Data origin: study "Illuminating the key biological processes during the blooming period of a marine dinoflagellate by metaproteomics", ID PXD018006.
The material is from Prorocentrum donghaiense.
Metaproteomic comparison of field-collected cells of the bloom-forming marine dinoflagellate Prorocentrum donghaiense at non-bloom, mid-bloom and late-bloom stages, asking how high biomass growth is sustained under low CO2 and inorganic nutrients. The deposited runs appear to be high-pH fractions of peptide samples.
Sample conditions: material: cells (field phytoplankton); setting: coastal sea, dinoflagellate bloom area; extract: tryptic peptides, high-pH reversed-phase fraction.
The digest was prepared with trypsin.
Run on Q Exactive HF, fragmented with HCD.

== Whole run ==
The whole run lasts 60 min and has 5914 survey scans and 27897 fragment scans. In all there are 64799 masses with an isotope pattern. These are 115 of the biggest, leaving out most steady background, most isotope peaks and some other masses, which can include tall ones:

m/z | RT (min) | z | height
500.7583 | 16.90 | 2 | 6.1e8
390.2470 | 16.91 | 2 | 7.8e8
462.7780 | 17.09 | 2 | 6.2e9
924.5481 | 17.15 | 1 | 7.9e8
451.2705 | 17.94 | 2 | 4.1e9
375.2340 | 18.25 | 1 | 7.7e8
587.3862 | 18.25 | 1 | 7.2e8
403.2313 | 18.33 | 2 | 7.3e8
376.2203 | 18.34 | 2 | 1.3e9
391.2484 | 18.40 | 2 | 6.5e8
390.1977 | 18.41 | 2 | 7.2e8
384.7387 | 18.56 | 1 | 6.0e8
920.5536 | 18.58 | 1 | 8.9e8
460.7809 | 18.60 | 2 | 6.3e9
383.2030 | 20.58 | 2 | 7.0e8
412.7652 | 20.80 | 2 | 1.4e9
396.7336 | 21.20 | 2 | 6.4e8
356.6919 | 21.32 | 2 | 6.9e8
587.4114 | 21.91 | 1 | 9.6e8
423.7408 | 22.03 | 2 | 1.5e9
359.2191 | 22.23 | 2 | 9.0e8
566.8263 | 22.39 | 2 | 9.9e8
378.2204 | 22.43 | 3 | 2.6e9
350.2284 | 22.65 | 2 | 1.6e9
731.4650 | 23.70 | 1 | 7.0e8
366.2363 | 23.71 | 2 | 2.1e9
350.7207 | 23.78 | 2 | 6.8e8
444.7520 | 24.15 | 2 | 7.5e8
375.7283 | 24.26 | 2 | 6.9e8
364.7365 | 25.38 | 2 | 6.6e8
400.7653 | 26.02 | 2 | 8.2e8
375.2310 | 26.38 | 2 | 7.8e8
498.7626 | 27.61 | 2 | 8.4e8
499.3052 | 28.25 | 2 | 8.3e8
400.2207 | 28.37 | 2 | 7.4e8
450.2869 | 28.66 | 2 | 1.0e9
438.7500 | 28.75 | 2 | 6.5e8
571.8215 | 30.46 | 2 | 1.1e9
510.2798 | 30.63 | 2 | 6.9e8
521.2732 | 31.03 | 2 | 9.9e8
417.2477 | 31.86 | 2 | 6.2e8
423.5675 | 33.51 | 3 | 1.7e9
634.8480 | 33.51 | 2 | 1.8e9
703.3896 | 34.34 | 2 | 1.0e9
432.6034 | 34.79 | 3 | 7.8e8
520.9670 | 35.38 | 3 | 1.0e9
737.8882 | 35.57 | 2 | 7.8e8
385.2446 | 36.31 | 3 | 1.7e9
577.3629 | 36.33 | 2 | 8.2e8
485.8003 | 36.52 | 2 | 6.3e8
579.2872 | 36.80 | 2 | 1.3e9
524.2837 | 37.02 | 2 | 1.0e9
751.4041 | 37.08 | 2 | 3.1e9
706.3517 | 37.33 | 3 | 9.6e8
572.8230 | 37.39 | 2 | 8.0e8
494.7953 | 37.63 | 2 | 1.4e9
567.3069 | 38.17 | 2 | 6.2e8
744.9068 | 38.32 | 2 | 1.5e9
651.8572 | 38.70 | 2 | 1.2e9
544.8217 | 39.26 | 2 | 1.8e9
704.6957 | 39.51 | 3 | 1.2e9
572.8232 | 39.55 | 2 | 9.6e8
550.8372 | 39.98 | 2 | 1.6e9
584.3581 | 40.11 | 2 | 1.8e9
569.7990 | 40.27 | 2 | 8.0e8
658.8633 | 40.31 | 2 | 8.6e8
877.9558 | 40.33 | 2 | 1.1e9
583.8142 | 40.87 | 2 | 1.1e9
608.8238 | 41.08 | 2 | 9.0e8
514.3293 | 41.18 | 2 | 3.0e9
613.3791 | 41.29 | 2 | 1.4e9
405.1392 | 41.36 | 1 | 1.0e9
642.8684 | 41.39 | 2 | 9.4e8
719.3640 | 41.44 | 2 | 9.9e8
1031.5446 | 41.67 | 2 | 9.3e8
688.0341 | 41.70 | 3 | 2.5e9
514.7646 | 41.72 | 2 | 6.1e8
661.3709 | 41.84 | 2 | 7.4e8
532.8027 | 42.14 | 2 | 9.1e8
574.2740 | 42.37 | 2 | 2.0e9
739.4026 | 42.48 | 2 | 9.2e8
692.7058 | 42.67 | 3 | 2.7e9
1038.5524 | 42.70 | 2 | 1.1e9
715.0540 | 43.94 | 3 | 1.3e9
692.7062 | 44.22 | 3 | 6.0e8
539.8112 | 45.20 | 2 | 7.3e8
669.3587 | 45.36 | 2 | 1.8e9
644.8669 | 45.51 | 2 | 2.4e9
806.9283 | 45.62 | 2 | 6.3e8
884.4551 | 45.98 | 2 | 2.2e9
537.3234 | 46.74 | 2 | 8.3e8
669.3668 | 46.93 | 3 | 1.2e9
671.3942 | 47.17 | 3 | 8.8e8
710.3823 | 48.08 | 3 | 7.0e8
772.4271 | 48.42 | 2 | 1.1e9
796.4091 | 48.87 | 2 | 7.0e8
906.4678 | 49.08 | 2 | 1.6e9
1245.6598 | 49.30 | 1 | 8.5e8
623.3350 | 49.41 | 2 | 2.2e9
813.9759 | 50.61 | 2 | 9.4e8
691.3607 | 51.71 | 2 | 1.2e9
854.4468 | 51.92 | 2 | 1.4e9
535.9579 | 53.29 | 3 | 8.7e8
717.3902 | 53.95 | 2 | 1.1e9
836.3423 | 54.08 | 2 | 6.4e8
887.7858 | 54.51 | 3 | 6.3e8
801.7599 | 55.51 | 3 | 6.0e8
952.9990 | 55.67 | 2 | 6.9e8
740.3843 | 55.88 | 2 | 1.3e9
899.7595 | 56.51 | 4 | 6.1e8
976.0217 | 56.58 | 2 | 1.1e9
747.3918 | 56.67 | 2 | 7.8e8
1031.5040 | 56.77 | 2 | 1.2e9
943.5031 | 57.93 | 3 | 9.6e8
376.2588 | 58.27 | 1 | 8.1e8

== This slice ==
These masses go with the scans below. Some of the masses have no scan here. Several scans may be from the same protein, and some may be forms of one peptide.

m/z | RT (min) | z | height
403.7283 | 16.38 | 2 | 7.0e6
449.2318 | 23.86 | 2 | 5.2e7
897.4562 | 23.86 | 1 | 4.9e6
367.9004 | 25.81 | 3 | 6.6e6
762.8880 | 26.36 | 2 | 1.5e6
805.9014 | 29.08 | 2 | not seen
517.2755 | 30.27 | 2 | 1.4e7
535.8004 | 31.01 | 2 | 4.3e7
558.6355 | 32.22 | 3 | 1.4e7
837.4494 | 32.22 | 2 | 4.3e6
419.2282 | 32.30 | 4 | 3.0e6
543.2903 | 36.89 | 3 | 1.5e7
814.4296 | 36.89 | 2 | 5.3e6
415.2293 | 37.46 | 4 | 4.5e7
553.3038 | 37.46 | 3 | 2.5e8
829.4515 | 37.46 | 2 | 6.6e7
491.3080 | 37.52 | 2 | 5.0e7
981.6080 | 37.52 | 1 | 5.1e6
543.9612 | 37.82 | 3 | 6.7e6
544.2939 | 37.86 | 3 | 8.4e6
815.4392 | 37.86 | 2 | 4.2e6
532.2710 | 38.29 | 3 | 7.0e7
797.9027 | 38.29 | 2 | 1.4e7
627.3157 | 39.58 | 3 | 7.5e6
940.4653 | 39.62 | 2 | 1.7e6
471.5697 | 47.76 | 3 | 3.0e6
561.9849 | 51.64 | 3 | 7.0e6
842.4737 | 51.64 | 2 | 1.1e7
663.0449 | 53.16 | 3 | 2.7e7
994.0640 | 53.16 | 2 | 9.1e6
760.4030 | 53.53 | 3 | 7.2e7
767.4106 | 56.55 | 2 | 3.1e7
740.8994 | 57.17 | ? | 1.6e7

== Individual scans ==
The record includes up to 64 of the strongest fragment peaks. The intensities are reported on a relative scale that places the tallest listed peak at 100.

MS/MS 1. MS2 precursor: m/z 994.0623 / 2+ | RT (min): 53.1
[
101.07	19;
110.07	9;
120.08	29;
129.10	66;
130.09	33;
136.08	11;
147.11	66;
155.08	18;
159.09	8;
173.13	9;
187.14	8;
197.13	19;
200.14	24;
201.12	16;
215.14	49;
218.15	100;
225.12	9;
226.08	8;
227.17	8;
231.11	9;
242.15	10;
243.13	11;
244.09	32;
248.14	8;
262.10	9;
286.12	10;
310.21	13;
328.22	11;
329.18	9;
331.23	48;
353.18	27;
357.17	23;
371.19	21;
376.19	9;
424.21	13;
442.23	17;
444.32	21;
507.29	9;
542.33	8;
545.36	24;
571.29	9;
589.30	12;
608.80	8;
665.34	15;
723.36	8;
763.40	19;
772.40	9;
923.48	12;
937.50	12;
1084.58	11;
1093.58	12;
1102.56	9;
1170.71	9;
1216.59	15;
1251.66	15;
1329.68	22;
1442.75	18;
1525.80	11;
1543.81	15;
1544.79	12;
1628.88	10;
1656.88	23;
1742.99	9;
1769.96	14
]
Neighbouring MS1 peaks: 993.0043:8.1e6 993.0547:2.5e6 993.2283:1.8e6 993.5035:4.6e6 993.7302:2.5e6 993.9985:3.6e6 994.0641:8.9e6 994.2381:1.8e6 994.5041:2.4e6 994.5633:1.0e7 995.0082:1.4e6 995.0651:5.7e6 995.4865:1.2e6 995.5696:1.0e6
Best candidate: EIQAFLDRENLLTLIAK - high
Peak identities: 101.07 = immonium Q; 120.08 = immonium F; 129.10 = y1-H2O; 130.09 = y1-NH3; 147.11 = y1; 200.14 = y2-H2O; 201.12 = y2-NH3; 215.14 = a2; 218.15 = y2; 225.12 = b2-H2O; 226.08 = internal EN-H2O; 227.17 = internal LL; 242.15 = internal IQ; 243.13 = b2; 244.09 = internal EN; 310.21 = internal LLT-H2O; 328.22 = internal LLT; 331.23 = y3; 353.18 = b3-H2O; 357.17 = internal ENL; 371.19 = b3; 376.19 = internal FLD; 424.21 = b4-H2O; 442.23 = b4; 444.32 = y4; 545.36 = y5; 571.29 = b5-H2O; 589.30 = b5; 608.80 = b10²⁺; 665.34 = b11²⁺; 763.40 = b13-H2O²⁺; 772.40 = b13²⁺; 1102.56 = b9; 1170.71 = y10; 1216.59 = b10; 1329.68 = b11; 1442.75 = b12; 1525.80 = b13-H2O; 1543.81 = b13; 1656.88 = b14; 1769.96 = b15

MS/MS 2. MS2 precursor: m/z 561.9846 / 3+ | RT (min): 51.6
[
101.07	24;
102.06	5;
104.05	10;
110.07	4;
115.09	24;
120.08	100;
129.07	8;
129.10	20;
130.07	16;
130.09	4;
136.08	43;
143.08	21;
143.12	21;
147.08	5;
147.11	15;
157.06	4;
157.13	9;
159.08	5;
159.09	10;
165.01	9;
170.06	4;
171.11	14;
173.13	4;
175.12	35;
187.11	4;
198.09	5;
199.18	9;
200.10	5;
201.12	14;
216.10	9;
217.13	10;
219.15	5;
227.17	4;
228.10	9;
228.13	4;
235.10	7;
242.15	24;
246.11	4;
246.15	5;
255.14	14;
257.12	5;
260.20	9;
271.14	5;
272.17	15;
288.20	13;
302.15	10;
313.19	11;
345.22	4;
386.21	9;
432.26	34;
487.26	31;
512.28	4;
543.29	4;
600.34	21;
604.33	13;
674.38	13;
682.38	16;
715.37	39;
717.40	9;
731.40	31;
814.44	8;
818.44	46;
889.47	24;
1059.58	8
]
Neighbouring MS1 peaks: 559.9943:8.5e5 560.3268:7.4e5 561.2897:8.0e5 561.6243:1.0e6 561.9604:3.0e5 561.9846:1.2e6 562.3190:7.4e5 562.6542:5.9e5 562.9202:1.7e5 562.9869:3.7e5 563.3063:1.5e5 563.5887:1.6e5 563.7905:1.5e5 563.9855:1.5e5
Best candidate: AAQGALLGLASGLESVAR - high
Peak identities: 101.07 = immonium Q; 102.06 = immonium E; 115.09 = a2; 143.08 = b2; 175.12 = y1; 198.09 = internal ASG-H2O; 216.10 = internal ASG; 242.15 = internal GAL; 246.15 = y2; 257.12 = internal AQG; 271.14 = b3; 345.22 = y3; 432.26 = y4; 512.28 = b6; 543.29 = y5-H2O; 674.38 = y6; 682.38 = b8; 731.40 = y7; 818.44 = y8; 889.47 = y9; 1059.58 = y11

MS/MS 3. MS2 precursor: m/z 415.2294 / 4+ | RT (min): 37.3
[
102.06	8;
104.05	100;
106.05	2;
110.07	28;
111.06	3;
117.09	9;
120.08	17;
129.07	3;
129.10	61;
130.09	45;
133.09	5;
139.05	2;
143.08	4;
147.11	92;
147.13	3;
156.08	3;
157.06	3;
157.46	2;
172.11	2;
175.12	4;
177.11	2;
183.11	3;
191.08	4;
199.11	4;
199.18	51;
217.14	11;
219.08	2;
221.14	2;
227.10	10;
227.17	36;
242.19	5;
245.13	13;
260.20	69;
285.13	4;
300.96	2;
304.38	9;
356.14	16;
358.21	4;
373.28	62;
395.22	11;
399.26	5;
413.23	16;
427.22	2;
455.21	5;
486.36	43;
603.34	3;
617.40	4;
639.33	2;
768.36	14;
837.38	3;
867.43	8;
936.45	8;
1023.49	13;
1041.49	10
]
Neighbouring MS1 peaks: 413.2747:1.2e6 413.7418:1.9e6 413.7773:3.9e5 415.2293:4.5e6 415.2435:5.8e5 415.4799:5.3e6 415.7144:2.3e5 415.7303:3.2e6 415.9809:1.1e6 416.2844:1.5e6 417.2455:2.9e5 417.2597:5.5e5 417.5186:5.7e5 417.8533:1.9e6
Best candidate: KFHPEEVSSMILLK - high
Peak identities: 102.06 = immonium E; 104.05 = immonium M; 110.07 = immonium H; 120.08 = immonium F; 129.10 = y1-H2O; 130.09 = y1-NH3; 147.11 = y1; 191.08 = internal SM-CO; 199.11 = internal PE-CO; 199.18 = internal IL-CO; 217.14 = internal MI-CO; 219.08 = internal SM; 227.10 = internal PE; 227.17 = internal IL; 242.19 = y2-H2O; 245.13 = internal MI; 260.20 = y2; 285.13 = internal FH; 356.14 = internal PEE; 358.21 = internal MIL; 373.28 = y3; 395.22 = b3-H2O; 413.23 = b3; 455.21 = internal PEEV; 486.36 = y4; 617.40 = y5; 639.33 = b5; 768.36 = b6; 867.43 = b7; 936.45 = b8-H2O; 1023.49 = b9-H2O; 1041.49 = b9

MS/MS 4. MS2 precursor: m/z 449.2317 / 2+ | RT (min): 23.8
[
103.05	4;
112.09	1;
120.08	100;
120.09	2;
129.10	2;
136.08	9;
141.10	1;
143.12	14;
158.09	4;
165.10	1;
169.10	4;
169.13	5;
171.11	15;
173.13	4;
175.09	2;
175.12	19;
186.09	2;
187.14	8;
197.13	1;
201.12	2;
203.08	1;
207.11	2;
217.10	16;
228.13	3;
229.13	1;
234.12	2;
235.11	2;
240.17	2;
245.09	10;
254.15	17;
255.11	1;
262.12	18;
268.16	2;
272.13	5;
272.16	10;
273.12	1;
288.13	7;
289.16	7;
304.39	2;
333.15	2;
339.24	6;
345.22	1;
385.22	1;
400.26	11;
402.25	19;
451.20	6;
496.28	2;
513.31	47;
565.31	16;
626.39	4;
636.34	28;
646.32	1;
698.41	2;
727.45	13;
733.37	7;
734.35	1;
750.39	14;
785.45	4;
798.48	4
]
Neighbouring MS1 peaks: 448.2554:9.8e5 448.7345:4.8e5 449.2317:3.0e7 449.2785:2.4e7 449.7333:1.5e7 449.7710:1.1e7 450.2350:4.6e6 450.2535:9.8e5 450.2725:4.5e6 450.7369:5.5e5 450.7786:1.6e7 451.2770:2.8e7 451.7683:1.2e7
Best candidate: FNAYLNR - high
Peak identities: 112.09 = immonium R-NH3; 120.08 = immonium F; 136.08 = immonium Y; 158.09 = y1-NH3; 175.12 = y1; 186.09 = internal NA; 207.11 = internal AY-CO; 228.13 = internal LN; 234.12 = a2; 235.11 = internal AY; 245.09 = b2-NH3; 262.12 = b2; 272.13 = y2-NH3; 289.16 = y2; 333.15 = b3; 385.22 = y3-NH3; 402.25 = y3; 565.31 = y4; 636.34 = y5; 733.37 = y6-NH3; 750.39 = y6

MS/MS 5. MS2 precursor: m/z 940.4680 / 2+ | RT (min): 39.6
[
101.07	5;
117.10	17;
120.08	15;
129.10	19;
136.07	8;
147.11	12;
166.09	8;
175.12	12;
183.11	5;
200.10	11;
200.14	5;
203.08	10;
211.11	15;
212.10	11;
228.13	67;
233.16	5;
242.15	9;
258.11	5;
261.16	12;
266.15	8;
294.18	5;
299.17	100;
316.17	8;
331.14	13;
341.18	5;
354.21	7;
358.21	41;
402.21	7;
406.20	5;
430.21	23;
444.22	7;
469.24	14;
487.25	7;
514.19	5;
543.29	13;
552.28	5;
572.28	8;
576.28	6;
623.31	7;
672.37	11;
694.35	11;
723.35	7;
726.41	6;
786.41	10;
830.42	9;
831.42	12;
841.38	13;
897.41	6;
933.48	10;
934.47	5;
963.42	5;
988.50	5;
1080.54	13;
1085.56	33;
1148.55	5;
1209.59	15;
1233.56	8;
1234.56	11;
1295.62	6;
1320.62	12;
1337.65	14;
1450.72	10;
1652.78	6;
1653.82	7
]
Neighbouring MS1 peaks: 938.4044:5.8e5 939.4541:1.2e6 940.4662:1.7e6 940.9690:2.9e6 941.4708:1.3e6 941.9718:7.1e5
Best candidate: VQAMIQEFFNGKEPNK - high
Peak identities: 101.07 = immonium Q; 120.08 = immonium F; 129.10 = y1-H2O; 147.11 = y1; 200.10 = internal QA; 200.14 = a2; 203.08 = internal AM; 211.11 = b2-NH3; 212.10 = internal PN; 228.13 = b2; 242.15 = internal IQ; 258.11 = internal QE; 261.16 = y2; 299.17 = b3; 316.17 = internal AMI; 331.14 = internal QAM; 341.18 = y3-NH3; 358.21 = y3; 402.21 = a4; 430.21 = b4; 469.24 = y4-H2O; 487.25 = y4; 543.29 = b5; 672.37 = y6; 786.41 = y7; 933.48 = y8; 1080.54 = y9; 1209.59 = y10; 1320.62 = y11-NH3; 1337.65 = y11; 1450.72 = y12

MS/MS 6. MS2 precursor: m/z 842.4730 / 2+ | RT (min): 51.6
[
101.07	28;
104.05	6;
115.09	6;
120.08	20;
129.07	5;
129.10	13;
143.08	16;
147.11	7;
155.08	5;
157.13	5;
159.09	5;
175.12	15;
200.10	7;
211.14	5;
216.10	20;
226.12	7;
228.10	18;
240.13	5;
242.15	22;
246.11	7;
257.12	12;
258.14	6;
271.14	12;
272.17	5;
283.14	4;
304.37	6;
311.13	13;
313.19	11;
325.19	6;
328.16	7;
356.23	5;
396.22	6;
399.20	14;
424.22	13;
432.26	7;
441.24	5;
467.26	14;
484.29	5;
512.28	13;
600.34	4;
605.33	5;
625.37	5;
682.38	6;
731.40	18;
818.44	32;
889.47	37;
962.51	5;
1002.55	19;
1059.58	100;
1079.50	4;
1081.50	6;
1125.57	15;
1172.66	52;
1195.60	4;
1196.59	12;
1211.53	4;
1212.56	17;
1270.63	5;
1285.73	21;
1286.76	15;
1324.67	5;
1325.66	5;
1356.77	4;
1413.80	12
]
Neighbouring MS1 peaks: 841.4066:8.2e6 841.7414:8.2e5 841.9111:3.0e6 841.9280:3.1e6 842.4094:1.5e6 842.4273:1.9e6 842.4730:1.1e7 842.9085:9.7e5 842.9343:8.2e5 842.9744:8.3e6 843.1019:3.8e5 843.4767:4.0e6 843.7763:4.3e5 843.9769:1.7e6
The same neutral mass as scan 2, in a different charge state and at about the same time. The peaks in common include scan 2's b6, b8, y1, y4, y7, y8, y9 and y11.
Best candidate: AAQGALLGLASGLESVAR - high
Peak identities: 101.07 = immonium Q; 115.09 = a2; 129.07 = internal GA; 143.08 = b2; 175.12 = y1; 200.10 = internal AQ; 216.10 = internal ASG; 240.13 = internal SGL-H2O; 242.15 = internal GAL; 257.12 = internal AQG; 258.14 = internal SGL; 271.14 = b3; 311.13 = b4-NH3; 328.16 = b4; 399.20 = b5; 432.26 = y4; 484.29 = a6; 512.28 = b6; 625.37 = b7; 682.38 = b8; 731.40 = y7; 818.44 = y8; 889.47 = y9; 1002.55 = y10; 1059.58 = y11; 1172.66 = y12; 1285.73 = y13; 1356.77 = y14; 1413.80 = y15

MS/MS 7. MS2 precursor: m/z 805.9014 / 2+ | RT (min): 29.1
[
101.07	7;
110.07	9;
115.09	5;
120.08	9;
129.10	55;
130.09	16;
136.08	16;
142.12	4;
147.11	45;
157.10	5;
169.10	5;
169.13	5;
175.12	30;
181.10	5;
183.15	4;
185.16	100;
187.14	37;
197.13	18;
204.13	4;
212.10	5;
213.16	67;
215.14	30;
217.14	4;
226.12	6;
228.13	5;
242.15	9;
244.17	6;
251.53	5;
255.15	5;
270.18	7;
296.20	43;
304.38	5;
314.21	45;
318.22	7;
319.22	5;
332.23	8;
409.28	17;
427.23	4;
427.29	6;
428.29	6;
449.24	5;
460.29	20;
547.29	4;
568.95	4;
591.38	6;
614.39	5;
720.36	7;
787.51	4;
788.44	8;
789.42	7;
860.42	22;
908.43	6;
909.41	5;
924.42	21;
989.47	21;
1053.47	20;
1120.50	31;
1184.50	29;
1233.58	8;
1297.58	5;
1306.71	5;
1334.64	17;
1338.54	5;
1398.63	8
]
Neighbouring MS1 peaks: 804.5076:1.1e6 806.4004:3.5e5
Best candidate: VITLMEGM[+15.9949]MEQGKK - fairly high; or VITLMEGMM[+15.9949]EQGKK - very low
Peak identities under the best match: 101.07 = immonium Q; 129.10 = y1-H2O; 130.09 = y1-NH3; 147.11 = y1; 185.16 = a2; 187.14 = internal IT-CO; 197.13 = internal IT-H2O; 213.16 = b2; 215.14 = internal IT; 296.20 = b3-H2O; 314.21 = b3; 332.23 = y3; 409.28 = b4-H2O; 427.29 = b4; 460.29 = y4; 720.36 = y6; 860.42 = y8-CH4SO; 924.42 = y8; 989.47 = y9-CH4SO; 1053.47 = y9; 1120.50 = y10-CH4SO; 1184.50 = y10; 1297.58 = y11; 1334.64 = y12-CH4SO; 1398.63 = y12

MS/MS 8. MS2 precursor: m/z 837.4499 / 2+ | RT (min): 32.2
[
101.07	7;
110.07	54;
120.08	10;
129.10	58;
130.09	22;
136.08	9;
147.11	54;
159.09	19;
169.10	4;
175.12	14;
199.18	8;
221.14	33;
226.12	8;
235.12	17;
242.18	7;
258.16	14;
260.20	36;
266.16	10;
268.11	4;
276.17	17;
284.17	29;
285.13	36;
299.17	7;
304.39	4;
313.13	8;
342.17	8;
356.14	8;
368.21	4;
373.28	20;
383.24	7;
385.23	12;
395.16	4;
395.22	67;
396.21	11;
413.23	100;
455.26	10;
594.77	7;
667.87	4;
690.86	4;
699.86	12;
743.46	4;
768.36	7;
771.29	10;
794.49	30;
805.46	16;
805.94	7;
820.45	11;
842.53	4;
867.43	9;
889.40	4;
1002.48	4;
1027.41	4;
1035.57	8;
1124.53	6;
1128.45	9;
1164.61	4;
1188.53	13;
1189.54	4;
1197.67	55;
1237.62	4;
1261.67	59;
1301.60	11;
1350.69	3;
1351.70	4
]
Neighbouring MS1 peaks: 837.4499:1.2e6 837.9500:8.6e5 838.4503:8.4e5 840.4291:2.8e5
Against scan 3, the neutral mass is about 16.00 Da heavier. The peaks in common include that scan's b3, b6, b7, y1, y2 and y3.
Best candidate: KFHPEEVSSM[+15.9949]ILLK - high
Peak identities: 110.07 = immonium H; 120.08 = immonium F; 129.10 = y1-H2O; 130.09 = y1-NH3; 147.11 = y1; 235.12 = internal HP; 242.18 = y2-H2O; 258.16 = b2-H2O; 260.20 = y2; 276.17 = b2; 285.13 = internal FH; 356.14 = internal PEE; 373.28 = y3; 385.23 = a3; 395.22 = b3-H2O; 413.23 = b3; 594.77 = b10²⁺; 667.87 = y12-CH4SO²⁺; 690.86 = y12-H2O²⁺; 699.86 = y12²⁺; 743.46 = y7-CH4SO; 768.36 = b6; 842.53 = y8-CH4SO; 867.43 = b7; 1035.57 = y9; 1124.53 = b10-CH4SO; 1164.61 = y10; 1188.53 = b10; 1197.67 = y11-CH4SO; 1237.62 = b11-CH4SO; 1261.67 = y11; 1301.60 = b11; 1350.69 = b12-CH4SO; 1351.70 = b12-CH4SO M+1

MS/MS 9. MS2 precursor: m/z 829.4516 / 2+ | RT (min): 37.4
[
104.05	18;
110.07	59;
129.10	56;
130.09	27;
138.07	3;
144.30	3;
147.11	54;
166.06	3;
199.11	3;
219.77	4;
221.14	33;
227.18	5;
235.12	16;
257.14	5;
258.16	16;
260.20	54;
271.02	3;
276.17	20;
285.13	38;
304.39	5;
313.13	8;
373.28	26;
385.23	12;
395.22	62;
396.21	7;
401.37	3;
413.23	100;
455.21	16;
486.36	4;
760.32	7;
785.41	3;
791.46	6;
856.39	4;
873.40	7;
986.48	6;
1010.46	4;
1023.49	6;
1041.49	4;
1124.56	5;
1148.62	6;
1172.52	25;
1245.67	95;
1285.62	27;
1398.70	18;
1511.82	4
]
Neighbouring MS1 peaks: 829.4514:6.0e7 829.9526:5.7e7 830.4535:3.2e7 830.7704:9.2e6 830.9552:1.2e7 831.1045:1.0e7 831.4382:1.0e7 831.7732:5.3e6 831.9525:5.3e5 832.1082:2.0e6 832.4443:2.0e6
The same neutral mass as scan 3, at another charge and at about the same time. The peaks in common include scan 3's b3, b9, y1, y2, y3 and y4.
Best candidate: KFHPEEVSSMILLK - high
Peak identities: 104.05 = immonium M; 110.07 = immonium H; 129.10 = y1-H2O; 130.09 = y1-NH3; 147.11 = y1; 227.18 = internal IL; 235.12 = internal HP; 257.14 = internal FH-CO; 258.16 = b2-H2O; 260.20 = y2; 276.17 = b2; 285.13 = internal FH; 373.28 = y3; 385.23 = a3; 395.22 = b3-H2O; 413.23 = b3; 455.21 = internal PEEV; 486.36 = y4; 791.46 = y7; 1023.49 = b9-H2O; 1041.49 = b9; 1148.62 = y10; 1172.52 = b10; 1245.67 = y11; 1285.62 = b11; 1398.70 = b12; 1511.82 = b13

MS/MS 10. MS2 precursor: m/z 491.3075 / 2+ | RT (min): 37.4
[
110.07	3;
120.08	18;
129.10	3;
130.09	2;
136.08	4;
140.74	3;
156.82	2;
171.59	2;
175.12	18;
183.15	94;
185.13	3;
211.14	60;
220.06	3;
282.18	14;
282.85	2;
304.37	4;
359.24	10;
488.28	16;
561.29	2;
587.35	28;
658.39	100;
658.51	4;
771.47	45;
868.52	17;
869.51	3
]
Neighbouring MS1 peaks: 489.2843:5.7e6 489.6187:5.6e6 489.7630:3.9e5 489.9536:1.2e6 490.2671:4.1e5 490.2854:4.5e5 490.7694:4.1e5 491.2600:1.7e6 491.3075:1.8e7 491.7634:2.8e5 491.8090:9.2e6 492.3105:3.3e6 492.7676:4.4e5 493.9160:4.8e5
Best candidate: LPIAVEALR - high
Peak identities: 175.12 = y1; 183.15 = a2; 185.13 = internal IA; 211.14 = b2; 282.18 = internal PIA; 359.24 = y3; 488.28 = y4; 587.35 = y5; 658.39 = y6; 771.47 = y7; 868.52 = y8

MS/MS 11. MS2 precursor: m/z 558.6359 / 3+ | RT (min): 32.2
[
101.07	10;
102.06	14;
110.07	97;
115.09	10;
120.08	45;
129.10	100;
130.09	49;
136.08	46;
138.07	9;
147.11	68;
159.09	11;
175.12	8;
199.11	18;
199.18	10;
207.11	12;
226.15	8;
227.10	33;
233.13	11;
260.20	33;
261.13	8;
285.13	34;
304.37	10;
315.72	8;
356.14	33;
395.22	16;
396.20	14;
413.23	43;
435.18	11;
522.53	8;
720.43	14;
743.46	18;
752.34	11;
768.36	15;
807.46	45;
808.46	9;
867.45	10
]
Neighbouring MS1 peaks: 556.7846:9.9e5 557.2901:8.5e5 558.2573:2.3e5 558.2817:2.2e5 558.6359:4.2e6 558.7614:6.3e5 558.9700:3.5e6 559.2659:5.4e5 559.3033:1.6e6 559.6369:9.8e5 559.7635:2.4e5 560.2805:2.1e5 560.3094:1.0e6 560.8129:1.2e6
The same neutral mass as scan 8, at another charge and at about the same time. The peaks in common include scan 8's b3, b6, y1 and y2.
Best candidate: KFHPEEVSSM[+15.9949]ILLK - fairly high
Peak identities: 102.06 = immonium E; 110.07 = immonium H; 120.08 = immonium F; 129.10 = y1-H2O; 130.09 = y1-NH3; 147.11 = y1; 199.11 = internal PE-CO; 207.11 = b3²⁺; 227.10 = internal PE; 233.13 = internal M[+15.9949]I-CO; 260.20 = y2; 261.13 = internal M[+15.9949]I; 285.13 = internal FH; 356.14 = internal PEE; 395.22 = b3-H2O; 396.20 = b3-NH3; 413.23 = b3; 720.43 = y6; 743.46 = y7-CH4SO; 768.36 = b6; 807.46 = y7; 867.45 = b7

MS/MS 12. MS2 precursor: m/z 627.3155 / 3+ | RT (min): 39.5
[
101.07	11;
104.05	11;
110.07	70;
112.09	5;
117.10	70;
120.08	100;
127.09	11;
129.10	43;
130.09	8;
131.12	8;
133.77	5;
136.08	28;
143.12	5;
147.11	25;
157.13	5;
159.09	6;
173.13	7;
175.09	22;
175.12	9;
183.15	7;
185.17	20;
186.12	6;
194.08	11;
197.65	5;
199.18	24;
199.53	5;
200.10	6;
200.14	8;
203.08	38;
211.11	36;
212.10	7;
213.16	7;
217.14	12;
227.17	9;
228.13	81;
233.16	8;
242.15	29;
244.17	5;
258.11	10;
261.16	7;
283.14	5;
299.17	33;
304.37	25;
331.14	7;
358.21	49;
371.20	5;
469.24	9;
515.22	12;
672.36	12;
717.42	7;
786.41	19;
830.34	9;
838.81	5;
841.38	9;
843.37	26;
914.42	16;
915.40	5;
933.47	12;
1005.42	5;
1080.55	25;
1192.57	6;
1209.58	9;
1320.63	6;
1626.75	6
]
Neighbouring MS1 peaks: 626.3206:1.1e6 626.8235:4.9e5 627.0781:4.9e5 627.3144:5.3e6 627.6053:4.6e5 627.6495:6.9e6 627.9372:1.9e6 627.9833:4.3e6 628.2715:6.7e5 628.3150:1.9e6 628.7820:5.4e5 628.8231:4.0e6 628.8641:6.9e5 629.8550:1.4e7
Same neutral mass as scan 5, in a different charge state and at about the same time. Recurring here: that scan's y1, y2, y3, y6, y7, y8, y9 and y10.
Best candidate: VQAMIQEFFNGKEPNK - high
Peak identities: 101.07 = immonium Q; 104.05 = immonium M; 120.08 = immonium F; 129.10 = y1-H2O; 130.09 = y1-NH3; 147.11 = y1; 175.09 = internal AM-CO; 186.12 = internal GK; 200.10 = internal QA; 200.14 = a2; 203.08 = internal AM; 211.11 = b2-NH3; 212.10 = internal PN; 228.13 = b2; 242.15 = internal IQ; 258.11 = internal QE; 261.16 = y2; 299.17 = b3; 331.14 = internal QAM; 358.21 = y3; 469.24 = y4-H2O; 672.36 = y6; 786.41 = y7; 933.47 = y8; 1080.55 = y9; 1192.57 = y10-NH3; 1209.58 = y10; 1320.63 = y11-NH3

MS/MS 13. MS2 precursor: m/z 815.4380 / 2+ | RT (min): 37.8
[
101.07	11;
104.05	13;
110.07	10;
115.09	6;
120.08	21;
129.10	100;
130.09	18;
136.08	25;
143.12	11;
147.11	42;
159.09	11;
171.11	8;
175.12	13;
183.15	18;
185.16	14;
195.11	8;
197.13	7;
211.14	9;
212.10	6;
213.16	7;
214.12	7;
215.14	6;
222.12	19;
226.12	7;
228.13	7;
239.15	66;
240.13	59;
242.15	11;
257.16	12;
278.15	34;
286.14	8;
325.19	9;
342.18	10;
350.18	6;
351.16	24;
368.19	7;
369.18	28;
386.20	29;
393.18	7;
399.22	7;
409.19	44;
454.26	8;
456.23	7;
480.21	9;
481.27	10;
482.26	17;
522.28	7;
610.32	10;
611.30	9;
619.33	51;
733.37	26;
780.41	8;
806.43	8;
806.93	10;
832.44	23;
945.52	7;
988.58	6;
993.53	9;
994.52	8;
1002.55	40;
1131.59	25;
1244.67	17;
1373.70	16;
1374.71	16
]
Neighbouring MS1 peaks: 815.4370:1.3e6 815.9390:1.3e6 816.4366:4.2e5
Best candidate: QKELEGIVNPIMMK - high
Peak identities: 101.07 = a1; 104.05 = immonium M; 129.10 = y1-H2O; 130.09 = y1-NH3; 143.12 = internal GI-CO; 147.11 = y1; 171.11 = internal GI; 183.15 = internal PI-CO; 185.16 = internal IV-CO; 211.14 = internal PI; 212.10 = internal NP; 213.16 = internal IV; 214.12 = internal VN; 239.15 = b2-H2O; 240.13 = b2-NH3; 257.16 = b2; 278.15 = y2; 325.19 = internal NPI; 342.18 = internal PIM; 368.19 = b3-H2O; 369.18 = b3-NH3; 386.20 = b3; 399.22 = internal EGIV; 409.19 = y3; 456.23 = internal NPIM; 481.27 = b4-H2O; 482.26 = b4-NH3; 522.28 = y4; 610.32 = b5-H2O; 611.30 = b5-NH3; 619.33 = y5; 733.37 = y6; 806.43 = prec-H2O²⁺; 806.93 = prec-NH3²⁺; 832.44 = y7; 945.52 = y8; 993.53 = b9-H2O; 994.52 = b9-NH3; 1002.55 = y9; 1131.59 = y10; 1244.67 = y11; 1373.70 = y12; 1374.71 = y12 M+1

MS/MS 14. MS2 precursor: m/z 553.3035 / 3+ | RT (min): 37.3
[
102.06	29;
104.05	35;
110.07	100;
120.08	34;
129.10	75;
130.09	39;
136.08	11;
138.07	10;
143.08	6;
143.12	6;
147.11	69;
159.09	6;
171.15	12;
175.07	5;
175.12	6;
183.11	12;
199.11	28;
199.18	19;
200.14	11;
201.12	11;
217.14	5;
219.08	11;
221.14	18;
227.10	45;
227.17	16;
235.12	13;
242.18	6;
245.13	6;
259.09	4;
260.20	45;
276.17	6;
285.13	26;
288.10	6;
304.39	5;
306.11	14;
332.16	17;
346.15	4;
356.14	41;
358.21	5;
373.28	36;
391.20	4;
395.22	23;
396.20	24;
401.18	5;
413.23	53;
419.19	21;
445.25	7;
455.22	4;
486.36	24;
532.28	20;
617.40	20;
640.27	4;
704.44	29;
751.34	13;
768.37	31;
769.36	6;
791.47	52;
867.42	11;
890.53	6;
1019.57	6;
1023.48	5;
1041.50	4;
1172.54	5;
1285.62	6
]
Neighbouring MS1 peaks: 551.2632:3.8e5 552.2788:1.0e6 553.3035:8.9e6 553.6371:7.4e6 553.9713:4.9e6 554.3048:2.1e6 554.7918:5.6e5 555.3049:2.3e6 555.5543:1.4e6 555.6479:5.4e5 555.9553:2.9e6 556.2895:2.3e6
The same neutral mass as scan 9, at another charge and at about the same time. Shared peaks include that scan's b9, b10, b11, y1, y2, y3, y4 and y7.
Best candidate: KFHPEEVSSMILLK - high
Peak identities: 102.06 = immonium E; 104.05 = immonium M; 110.07 = immonium H; 120.08 = immonium F; 129.10 = y1-H2O; 130.09 = y1-NH3; 147.11 = y1; 175.07 = internal SS; 199.11 = internal PE-CO; 199.18 = internal IL-CO; 217.14 = internal MI-CO; 219.08 = internal SM; 227.10 = internal PE; 227.17 = internal IL; 235.12 = internal HP; 242.18 = y2-H2O; 245.13 = internal MI; 259.09 = internal EE; 260.20 = y2; 276.17 = b2; 285.13 = internal FH; 288.10 = internal SSM-H2O; 306.11 = internal SSM; 332.16 = internal SMI; 356.14 = internal PEE; 358.21 = internal MIL; 373.28 = y3; 395.22 = b3-H2O; 396.20 = b3-NH3; 413.23 = b3; 419.19 = internal SSMI; 445.25 = internal SMIL; 486.36 = y4; 617.40 = y5; 704.44 = y6; 751.34 = b6-NH3; 768.37 = b6; 791.47 = y7; 867.42 = b7; 890.53 = y8; 1019.57 = y9; 1023.48 = b9-H2O; 1041.50 = b9; 1172.54 = b10; 1285.62 = b11

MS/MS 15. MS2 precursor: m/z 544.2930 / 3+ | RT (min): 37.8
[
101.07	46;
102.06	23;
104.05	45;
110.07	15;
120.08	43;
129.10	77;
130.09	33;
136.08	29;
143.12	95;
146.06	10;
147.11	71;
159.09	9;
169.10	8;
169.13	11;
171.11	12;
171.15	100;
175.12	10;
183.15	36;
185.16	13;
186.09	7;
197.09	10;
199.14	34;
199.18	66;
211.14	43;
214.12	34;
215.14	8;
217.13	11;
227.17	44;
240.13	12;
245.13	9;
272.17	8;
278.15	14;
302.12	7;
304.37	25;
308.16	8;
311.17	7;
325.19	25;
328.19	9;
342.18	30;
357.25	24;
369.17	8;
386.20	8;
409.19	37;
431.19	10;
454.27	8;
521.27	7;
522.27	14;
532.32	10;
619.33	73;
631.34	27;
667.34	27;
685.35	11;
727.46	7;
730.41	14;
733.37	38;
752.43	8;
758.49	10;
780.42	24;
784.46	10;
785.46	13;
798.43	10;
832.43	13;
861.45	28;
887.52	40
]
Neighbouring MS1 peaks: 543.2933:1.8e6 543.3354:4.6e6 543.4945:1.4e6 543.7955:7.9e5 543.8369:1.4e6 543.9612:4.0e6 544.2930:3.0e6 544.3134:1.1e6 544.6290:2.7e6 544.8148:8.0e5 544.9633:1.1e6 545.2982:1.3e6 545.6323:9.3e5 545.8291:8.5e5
Best candidate: QKELEGIVNPIMMK at M+1 - high
Peak identities: 101.07 = a1; 102.06 = immonium E; 104.05 = immonium M; 120.08 = b2-H2O²⁺; 129.10 = y1-H2O; 130.09 = y1-NH3; 147.11 = y1; 240.13 = b2-NH3; 278.15 = y2; 325.19 = internal NPI; 342.18 = internal PIM; 369.17 = b3-NH3; 386.20 = b3; 409.19 = y3; 522.27 = y4; 619.33 = y5; 667.34 = b6-H2O; 685.35 = b6; 733.37 = y6; 780.42 = b7-H2O; 798.43 = b7; 832.43 = y7

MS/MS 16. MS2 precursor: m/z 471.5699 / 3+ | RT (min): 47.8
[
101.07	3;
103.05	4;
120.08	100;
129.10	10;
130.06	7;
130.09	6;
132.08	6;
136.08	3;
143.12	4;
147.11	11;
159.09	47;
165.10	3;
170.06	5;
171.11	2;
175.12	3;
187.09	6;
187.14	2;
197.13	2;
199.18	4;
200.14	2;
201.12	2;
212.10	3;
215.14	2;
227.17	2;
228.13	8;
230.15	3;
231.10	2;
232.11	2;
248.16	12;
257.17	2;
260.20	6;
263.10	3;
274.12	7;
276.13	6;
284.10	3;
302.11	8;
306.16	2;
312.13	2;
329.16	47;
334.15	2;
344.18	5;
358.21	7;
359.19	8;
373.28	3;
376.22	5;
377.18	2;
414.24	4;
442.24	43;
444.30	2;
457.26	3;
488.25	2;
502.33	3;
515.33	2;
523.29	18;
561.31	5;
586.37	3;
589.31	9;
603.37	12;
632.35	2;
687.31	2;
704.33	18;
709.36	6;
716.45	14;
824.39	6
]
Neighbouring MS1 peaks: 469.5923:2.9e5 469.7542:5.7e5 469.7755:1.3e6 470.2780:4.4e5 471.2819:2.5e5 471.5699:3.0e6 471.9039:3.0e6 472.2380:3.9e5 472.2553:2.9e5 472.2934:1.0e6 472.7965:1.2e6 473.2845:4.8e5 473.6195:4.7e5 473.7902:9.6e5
Best candidate: RGDLFDWFQTK - high
Peak identities: 101.07 = immonium Q; 120.08 = immonium F; 129.10 = y1-H2O; 130.09 = y1-NH3; 147.11 = y1; 159.09 = immonium W; 230.15 = y2-H2O; 248.16 = y2; 263.10 = internal FD; 274.12 = internal DW-CO; 276.13 = internal FQ; 302.11 = internal DW; 306.16 = internal WF-CO; 312.13 = b3-NH3; 329.16 = b3; 334.15 = internal WF; 358.21 = y3-H2O; 359.19 = y3-NH3; 376.22 = y3; 377.18 = internal FQT; 414.24 = a4; 442.24 = b4; 523.29 = y4; 561.31 = a5; 589.31 = b5; 687.31 = b6-NH3; 704.33 = b6; 709.36 = y5; 824.39 = y6

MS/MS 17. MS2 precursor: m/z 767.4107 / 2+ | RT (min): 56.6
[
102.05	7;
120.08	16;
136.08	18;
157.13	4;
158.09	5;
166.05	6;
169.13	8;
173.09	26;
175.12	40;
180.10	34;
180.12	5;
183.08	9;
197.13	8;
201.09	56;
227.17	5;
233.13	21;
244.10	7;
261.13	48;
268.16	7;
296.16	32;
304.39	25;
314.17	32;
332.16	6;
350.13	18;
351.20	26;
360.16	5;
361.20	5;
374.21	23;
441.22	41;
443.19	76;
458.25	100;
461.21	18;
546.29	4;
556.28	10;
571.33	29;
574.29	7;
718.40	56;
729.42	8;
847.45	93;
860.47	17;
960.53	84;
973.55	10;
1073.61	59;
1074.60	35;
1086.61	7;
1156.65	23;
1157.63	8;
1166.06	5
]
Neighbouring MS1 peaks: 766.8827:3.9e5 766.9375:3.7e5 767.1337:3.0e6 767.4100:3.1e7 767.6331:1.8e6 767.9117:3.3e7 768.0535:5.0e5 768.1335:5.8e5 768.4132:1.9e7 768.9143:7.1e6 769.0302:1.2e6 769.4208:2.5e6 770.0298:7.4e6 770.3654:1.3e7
Best candidate: EALM[+15.9949]LLEFLPWR - high
Peak identities: 102.05 = a1; 120.08 = immonium F; 158.09 = y1-NH3; 173.09 = a2; 175.12 = y1; 183.08 = b2-H2O; 201.09 = b2; 233.13 = internal LM[+15.9949]-CO; 261.13 = internal LM[+15.9949]; 296.16 = b3-H2O; 314.17 = b3; 332.16 = internal ALM[+15.9949]; 361.20 = y2; 374.21 = internal LM[+15.9949]L; 441.22 = y3-NH3; 443.19 = b4-H2O; 458.25 = y3; 461.21 = b4; 546.29 = a5; 556.28 = b5-H2O; 571.33 = y4; 574.29 = b5; 718.40 = y5; 847.45 = y6; 960.53 = y7; 1073.61 = y8; 1156.65 = y9-CH4SO

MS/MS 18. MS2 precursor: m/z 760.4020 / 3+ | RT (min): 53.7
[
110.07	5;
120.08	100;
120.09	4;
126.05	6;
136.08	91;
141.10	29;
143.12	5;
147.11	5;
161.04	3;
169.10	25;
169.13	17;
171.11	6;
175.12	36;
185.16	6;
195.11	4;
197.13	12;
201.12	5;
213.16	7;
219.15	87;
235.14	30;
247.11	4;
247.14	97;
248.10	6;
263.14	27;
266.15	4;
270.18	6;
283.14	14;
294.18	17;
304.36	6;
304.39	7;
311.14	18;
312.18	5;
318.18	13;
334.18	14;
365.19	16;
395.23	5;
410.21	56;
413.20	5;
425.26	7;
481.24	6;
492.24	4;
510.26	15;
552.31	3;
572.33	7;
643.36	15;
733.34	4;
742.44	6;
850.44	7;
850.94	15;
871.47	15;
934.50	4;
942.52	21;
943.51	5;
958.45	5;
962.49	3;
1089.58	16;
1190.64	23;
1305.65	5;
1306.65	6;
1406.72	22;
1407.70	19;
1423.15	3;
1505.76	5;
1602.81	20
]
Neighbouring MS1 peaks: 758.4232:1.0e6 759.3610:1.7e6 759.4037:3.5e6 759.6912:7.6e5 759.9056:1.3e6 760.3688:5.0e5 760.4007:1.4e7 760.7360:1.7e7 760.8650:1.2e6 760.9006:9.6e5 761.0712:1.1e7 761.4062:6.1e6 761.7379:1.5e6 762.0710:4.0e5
Best candidate: VFYVAPPVTDTFAEVAFLHR - high
Peak identities: 110.07 = immonium H; 120.08 = immonium F; 136.08 = immonium Y; 141.10 = internal AP-CO; 143.12 = internal VA-CO; 169.10 = internal AP; 169.13 = internal PV-CO; 171.11 = internal VA; 175.12 = y1; 195.11 = internal PP; 197.13 = internal PV; 201.12 = internal VT; 219.15 = a2; 235.14 = internal YV-CO; 247.14 = b2; 263.14 = internal YV; 266.15 = internal APP; 283.14 = internal FY-CO; 294.18 = internal PPV; 311.14 = internal FY; 312.18 = y2; 318.18 = internal VAF; 334.18 = internal YVA; 395.23 = internal PPVT; 410.21 = b3; 413.20 = internal PVTD; 425.26 = y3; 481.24 = internal FYVA; 572.33 = y4; 643.36 = y5; 742.44 = y6; 850.44 = y15²⁺; 871.47 = y7; 942.52 = y8; 1089.58 = b10; 1190.64 = y10; 1305.65 = y11; 1306.65 = y11 M+1; 1406.72 = y12; 1505.76 = y13; 1602.81 = y14

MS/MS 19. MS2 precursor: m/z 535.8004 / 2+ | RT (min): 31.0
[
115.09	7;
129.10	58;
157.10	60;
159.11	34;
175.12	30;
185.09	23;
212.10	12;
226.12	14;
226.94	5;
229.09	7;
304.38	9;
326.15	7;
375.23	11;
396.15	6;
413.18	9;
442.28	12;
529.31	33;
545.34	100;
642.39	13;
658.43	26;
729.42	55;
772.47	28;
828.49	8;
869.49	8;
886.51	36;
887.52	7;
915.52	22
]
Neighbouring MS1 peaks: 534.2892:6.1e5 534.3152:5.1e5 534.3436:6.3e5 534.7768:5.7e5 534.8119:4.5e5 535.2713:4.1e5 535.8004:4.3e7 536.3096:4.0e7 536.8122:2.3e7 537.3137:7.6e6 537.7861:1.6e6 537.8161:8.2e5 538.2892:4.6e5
Best candidate: SPNNLGISLR - high
Peak identities: 157.10 = a2; 175.12 = y1; 185.09 = b2; 212.10 = internal PN; 229.09 = internal NN; 326.15 = internal PNN; 375.23 = y3; 396.15 = b4-NH3; 413.18 = b4; 545.34 = y5; 658.43 = y6; 772.47 = y7; 869.49 = y8-NH3; 886.51 = y8

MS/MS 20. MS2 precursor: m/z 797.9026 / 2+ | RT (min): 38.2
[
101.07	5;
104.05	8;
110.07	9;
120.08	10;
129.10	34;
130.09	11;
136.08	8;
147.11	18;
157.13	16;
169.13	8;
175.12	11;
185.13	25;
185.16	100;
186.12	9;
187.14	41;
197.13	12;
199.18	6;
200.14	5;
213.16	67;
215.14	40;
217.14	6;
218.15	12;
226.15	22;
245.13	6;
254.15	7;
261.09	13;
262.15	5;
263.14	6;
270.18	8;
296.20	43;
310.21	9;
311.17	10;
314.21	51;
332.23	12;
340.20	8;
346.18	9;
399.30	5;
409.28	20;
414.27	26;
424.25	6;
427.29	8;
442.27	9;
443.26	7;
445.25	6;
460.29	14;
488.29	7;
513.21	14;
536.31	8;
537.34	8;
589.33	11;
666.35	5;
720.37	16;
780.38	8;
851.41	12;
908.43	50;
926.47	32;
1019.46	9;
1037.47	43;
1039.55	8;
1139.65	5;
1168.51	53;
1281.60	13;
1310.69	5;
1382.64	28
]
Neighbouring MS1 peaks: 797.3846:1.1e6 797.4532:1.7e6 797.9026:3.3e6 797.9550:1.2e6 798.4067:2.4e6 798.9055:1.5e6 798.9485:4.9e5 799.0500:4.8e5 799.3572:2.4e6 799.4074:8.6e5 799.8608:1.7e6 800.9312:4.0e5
Compared with scan 7, this peptide measures about 16.00 Da lighter. Recurring here: that scan's b2, b3, b4, y1, y3, y4 and y6. Shifted by that mass: that scan's y8 to 908.43, y9 to 1037.47, y10 to 1168.51, y11 to 1281.60, y12 to 1382.64.
Best candidate: VITLMEGMMEQGKK - high
Peak identities: 101.07 = immonium Q; 104.05 = immonium M; 129.10 = y1-H2O; 130.09 = y1-NH3; 147.11 = y1; 185.16 = a2; 186.12 = internal GK; 187.14 = internal IT-CO; 197.13 = internal IT-H2O; 213.16 = b2; 215.14 = internal IT; 217.14 = internal LM-CO; 245.13 = internal LM; 261.09 = internal ME; 296.20 = b3-H2O; 314.21 = b3; 332.23 = y3; 346.18 = internal TLM; 399.30 = a4; 409.28 = b4-H2O; 427.29 = b4; 443.26 = y4-NH3; 460.29 = y4; 589.33 = y5; 720.37 = y6; 851.41 = y7; 908.43 = y8; 1019.46 = y9-H2O; 1037.47 = y9; 1168.51 = y10; 1281.60 = y11; 1382.64 = y12

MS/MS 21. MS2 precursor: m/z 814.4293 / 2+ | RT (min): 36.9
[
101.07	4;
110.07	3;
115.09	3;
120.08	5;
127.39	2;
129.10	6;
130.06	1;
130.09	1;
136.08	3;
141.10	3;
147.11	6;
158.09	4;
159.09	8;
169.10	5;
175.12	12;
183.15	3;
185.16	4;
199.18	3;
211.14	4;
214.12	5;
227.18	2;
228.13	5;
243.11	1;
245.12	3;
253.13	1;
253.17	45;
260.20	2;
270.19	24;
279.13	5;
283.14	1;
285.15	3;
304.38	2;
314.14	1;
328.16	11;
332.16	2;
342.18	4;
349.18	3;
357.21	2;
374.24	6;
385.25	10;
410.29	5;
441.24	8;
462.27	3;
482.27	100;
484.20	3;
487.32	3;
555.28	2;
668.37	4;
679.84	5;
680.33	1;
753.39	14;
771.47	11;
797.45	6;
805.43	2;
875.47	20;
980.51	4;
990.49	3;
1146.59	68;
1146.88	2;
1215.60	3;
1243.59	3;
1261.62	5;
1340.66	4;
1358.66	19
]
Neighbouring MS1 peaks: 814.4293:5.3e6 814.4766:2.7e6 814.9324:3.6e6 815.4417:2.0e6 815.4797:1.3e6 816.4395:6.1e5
Best candidate: LRPN[+0.9840]GVDVQWLSSR - high
Peak identities: 101.07 = immonium Q; 158.09 = y1-NH3; 159.09 = immonium W; 175.12 = y1; 228.13 = internal VQ; 245.12 = y2-NH3; 253.17 = b2-NH3; 270.19 = b2; 332.16 = y3-NH3; 349.18 = y3; 462.27 = y4; 482.27 = b4; 484.20 = internal PN[+0.9840]GVD; 679.84 = y12²⁺; 753.39 = b7; 805.43 = prec-H2O²⁺; 875.47 = y7; 980.51 = b9; 990.49 = y8; 1146.59 = y10; 1243.59 = y11-H2O; 1261.62 = y11; 1340.66 = y12-H2O; 1358.66 = y12

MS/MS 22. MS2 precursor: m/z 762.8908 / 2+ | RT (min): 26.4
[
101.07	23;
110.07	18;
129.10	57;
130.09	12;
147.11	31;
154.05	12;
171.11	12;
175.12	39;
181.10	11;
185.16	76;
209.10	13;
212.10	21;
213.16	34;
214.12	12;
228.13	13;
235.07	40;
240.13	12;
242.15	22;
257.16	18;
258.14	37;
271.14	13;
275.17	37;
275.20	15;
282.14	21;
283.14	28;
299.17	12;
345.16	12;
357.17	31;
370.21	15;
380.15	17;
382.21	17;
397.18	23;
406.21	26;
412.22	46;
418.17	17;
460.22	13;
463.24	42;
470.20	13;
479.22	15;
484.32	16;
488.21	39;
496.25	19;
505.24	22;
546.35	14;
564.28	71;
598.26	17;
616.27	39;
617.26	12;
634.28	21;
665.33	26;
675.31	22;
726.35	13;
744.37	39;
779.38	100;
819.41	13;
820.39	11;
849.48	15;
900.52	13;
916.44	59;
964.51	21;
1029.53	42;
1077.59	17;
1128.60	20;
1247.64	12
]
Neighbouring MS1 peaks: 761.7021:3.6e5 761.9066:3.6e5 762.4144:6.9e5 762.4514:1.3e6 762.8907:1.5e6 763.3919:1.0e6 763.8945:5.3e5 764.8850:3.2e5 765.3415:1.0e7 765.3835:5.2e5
Best candidate: NPGQVIHPGVMYGR - fairly high
Peak identities: 101.07 = immonium Q; 110.07 = immonium H; 175.12 = y1; 212.10 = b2; 283.14 = internal PGQ; 380.15 = b4-NH3; 382.21 = internal PGQV; 397.18 = b4; 479.22 = b5-NH3; 496.25 = b5; 779.38 = y7; 916.44 = y8; 1029.53 = y9; 1128.60 = y10

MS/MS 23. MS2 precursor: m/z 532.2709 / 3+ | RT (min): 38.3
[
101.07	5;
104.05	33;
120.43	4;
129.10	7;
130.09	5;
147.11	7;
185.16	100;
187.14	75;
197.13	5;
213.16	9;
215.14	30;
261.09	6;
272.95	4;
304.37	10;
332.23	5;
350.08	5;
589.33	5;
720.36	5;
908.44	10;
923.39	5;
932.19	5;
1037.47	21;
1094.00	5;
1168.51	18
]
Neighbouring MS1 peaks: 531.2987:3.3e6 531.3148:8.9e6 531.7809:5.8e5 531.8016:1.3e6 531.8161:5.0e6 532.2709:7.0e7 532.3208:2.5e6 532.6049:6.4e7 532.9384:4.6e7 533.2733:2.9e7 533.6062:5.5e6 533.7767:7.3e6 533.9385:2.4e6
Same neutral mass as scan 20, in a different charge state and at about the same time. The peaks in common include scan 20's b2, y1, y3, y5, y6, y8, y9 and y10.
Best candidate: VITLMEGMMEQGKK - high
Peak identities: 101.07 = immonium Q; 104.05 = immonium M; 129.10 = y1-H2O; 130.09 = y1-NH3; 147.11 = y1; 185.16 = a2; 187.14 = internal IT-CO; 197.13 = internal IT-H2O; 213.16 = b2; 215.14 = internal IT; 261.09 = internal ME; 332.23 = y3; 589.33 = y5; 720.36 = y6; 908.44 = y8; 1037.47 = y9; 1168.51 = y10

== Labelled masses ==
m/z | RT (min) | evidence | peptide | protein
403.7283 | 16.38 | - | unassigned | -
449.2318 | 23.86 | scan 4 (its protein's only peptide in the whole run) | FNAYLNR | CSD domain-containing protein (A0ABN9ULG4) (rests on one peptide)
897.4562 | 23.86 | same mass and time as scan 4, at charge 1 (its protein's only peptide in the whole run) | FNAYLNR | CSD domain-containing protein (A0ABN9ULG4) (rests on one peptide)
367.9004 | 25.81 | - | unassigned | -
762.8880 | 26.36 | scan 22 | NPGQVIHPGVMYGR | Opine dehydrogenase domain-containing protein (A0ABN9QYK9)
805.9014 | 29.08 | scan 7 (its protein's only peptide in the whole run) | VITLMEGM[+15.9949]MEQGKK (site uncertain) | Uncharacterized protein (A0ABN9XDU6) (rests on one peptide)
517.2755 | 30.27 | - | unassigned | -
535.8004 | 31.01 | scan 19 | SPNNLGISLR | Opine dehydrogenase domain-containing protein (A0ABN9QYK9)
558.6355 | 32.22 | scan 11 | KFHPEEVSSM[+15.9949]ILLK | Heat shock protein 70 (A0ABN9S5Q2)
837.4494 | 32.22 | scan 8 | KFHPEEVSSM[+15.9949]ILLK | Heat shock protein 70 (A0ABN9S5Q2)
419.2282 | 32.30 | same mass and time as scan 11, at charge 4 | KFHPEEVSSM[+15.9949]ILLK | Heat shock protein 70 (A0ABN9S5Q2)
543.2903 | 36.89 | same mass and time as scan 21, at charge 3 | LRPN[+0.9840]GVDVQWLSSR | Ribosomal protein L10e/L16 domain-containing protein (A0ABN9SF20)
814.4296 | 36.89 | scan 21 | LRPN[+0.9840]GVDVQWLSSR | Ribosomal protein L10e/L16 domain-containing protein (A0ABN9SF20)
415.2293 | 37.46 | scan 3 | KFHPEEVSSMILLK | Heat shock protein 70 (A0ABN9S5Q2)
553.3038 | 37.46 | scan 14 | KFHPEEVSSMILLK | Heat shock protein 70 (A0ABN9S5Q2)
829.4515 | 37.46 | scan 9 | KFHPEEVSSMILLK | Heat shock protein 70 (A0ABN9S5Q2)
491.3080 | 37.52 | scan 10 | LPIAVEALR | Ribosomal protein L10e/L16 domain-containing protein (A0ABN9SF20)
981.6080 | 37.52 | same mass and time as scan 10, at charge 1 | LPIAVEALR | Ribosomal protein L10e/L16 domain-containing protein (A0ABN9SF20)
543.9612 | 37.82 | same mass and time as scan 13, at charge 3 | QKELEGIVNPIMMK | Heat shock protein 70 (A0ABN9S5Q2)
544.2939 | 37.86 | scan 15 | QKELEGIVNPIMMK at M+1 | Heat shock protein 70 (A0ABN9S5Q2)
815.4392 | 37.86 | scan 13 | QKELEGIVNPIMMK | Heat shock protein 70 (A0ABN9S5Q2)
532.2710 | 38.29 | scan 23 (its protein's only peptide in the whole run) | VITLMEGMMEQGKK | Uncharacterized protein (A0ABN9XDU6) (rests on one peptide)
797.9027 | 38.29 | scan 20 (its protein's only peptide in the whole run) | VITLMEGMMEQGKK | Uncharacterized protein (A0ABN9XDU6) (rests on one peptide)
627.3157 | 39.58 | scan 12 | VQAMIQEFFNGKEPNK | a variant or close relative of Heat shock protein 70 (A0ABN9S5Q2)
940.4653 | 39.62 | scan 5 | VQAMIQEFFNGKEPNK | a variant or close relative of Heat shock protein 70 (A0ABN9S5Q2)
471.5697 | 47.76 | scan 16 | RGDLFDWFQTK | Flavodoxin-like domain-containing protein (A0ABN9S7V0)
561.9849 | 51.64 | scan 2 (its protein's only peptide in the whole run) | AAQGALLGLASGLESVAR | Uncharacterized protein (A0ABN9WC31) (rests on one peptide)
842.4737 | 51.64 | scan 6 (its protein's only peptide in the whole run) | AAQGALLGLASGLESVAR | Uncharacterized protein (A0ABN9WC31) (rests on one peptide)
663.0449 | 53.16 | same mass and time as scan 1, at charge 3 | EIQAFLDRENLLTLIAK | a variant or close relative of Flavodoxin-like domain-containing protein (A0ABN9S7V0)
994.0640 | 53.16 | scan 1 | EIQAFLDRENLLTLIAK | a variant or close relative of Flavodoxin-like domain-containing protein (A0ABN9S7V0)
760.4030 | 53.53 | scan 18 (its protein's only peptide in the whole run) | VFYVAPPVTDTFAEVAFLHR | MBL fold metallo-hydrolase (A0ABN9X9P5) (rests on one peptide)
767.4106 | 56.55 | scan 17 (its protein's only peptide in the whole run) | EALM[+15.9949]LLEFLPWR | Large ribosomal subunit protein uL22c (A0ABN9THP0) (rests on one peptide)
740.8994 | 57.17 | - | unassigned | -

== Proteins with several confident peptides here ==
- Scans 1 and 16: 2 peptides of Flavodoxin-like domain-containing protein (PCOR1329_LOCUS27007, A0ABN9S7V0, Prorocentrum cordatum) or of its close relatives.
- Scans 3, 5, 8, 9, 11, 12, 13, 14 and 15: 3 peptides of Heat shock protein 70 (PCOR1329_LOCUS26384, A0ABN9S5Q2, Prorocentrum cordatum) or of its close relatives.
- Scans 10 and 21: 2 peptides of Ribosomal protein L10e/L16 domain-containing protein (PCOR1329_LOCUS29007, A0ABN9SF20, Prorocentrum cordatum). These scans cover residues 185-193 and 230-243 of its 253 residues.
- Scans 19 and 22: 2 peptides of Opine dehydrogenase domain-containing protein (PCOR1329_LOCUS15745, A0ABN9QYK9, Prorocentrum cordatum). These scans cover residues 82-105 of its 478 residues.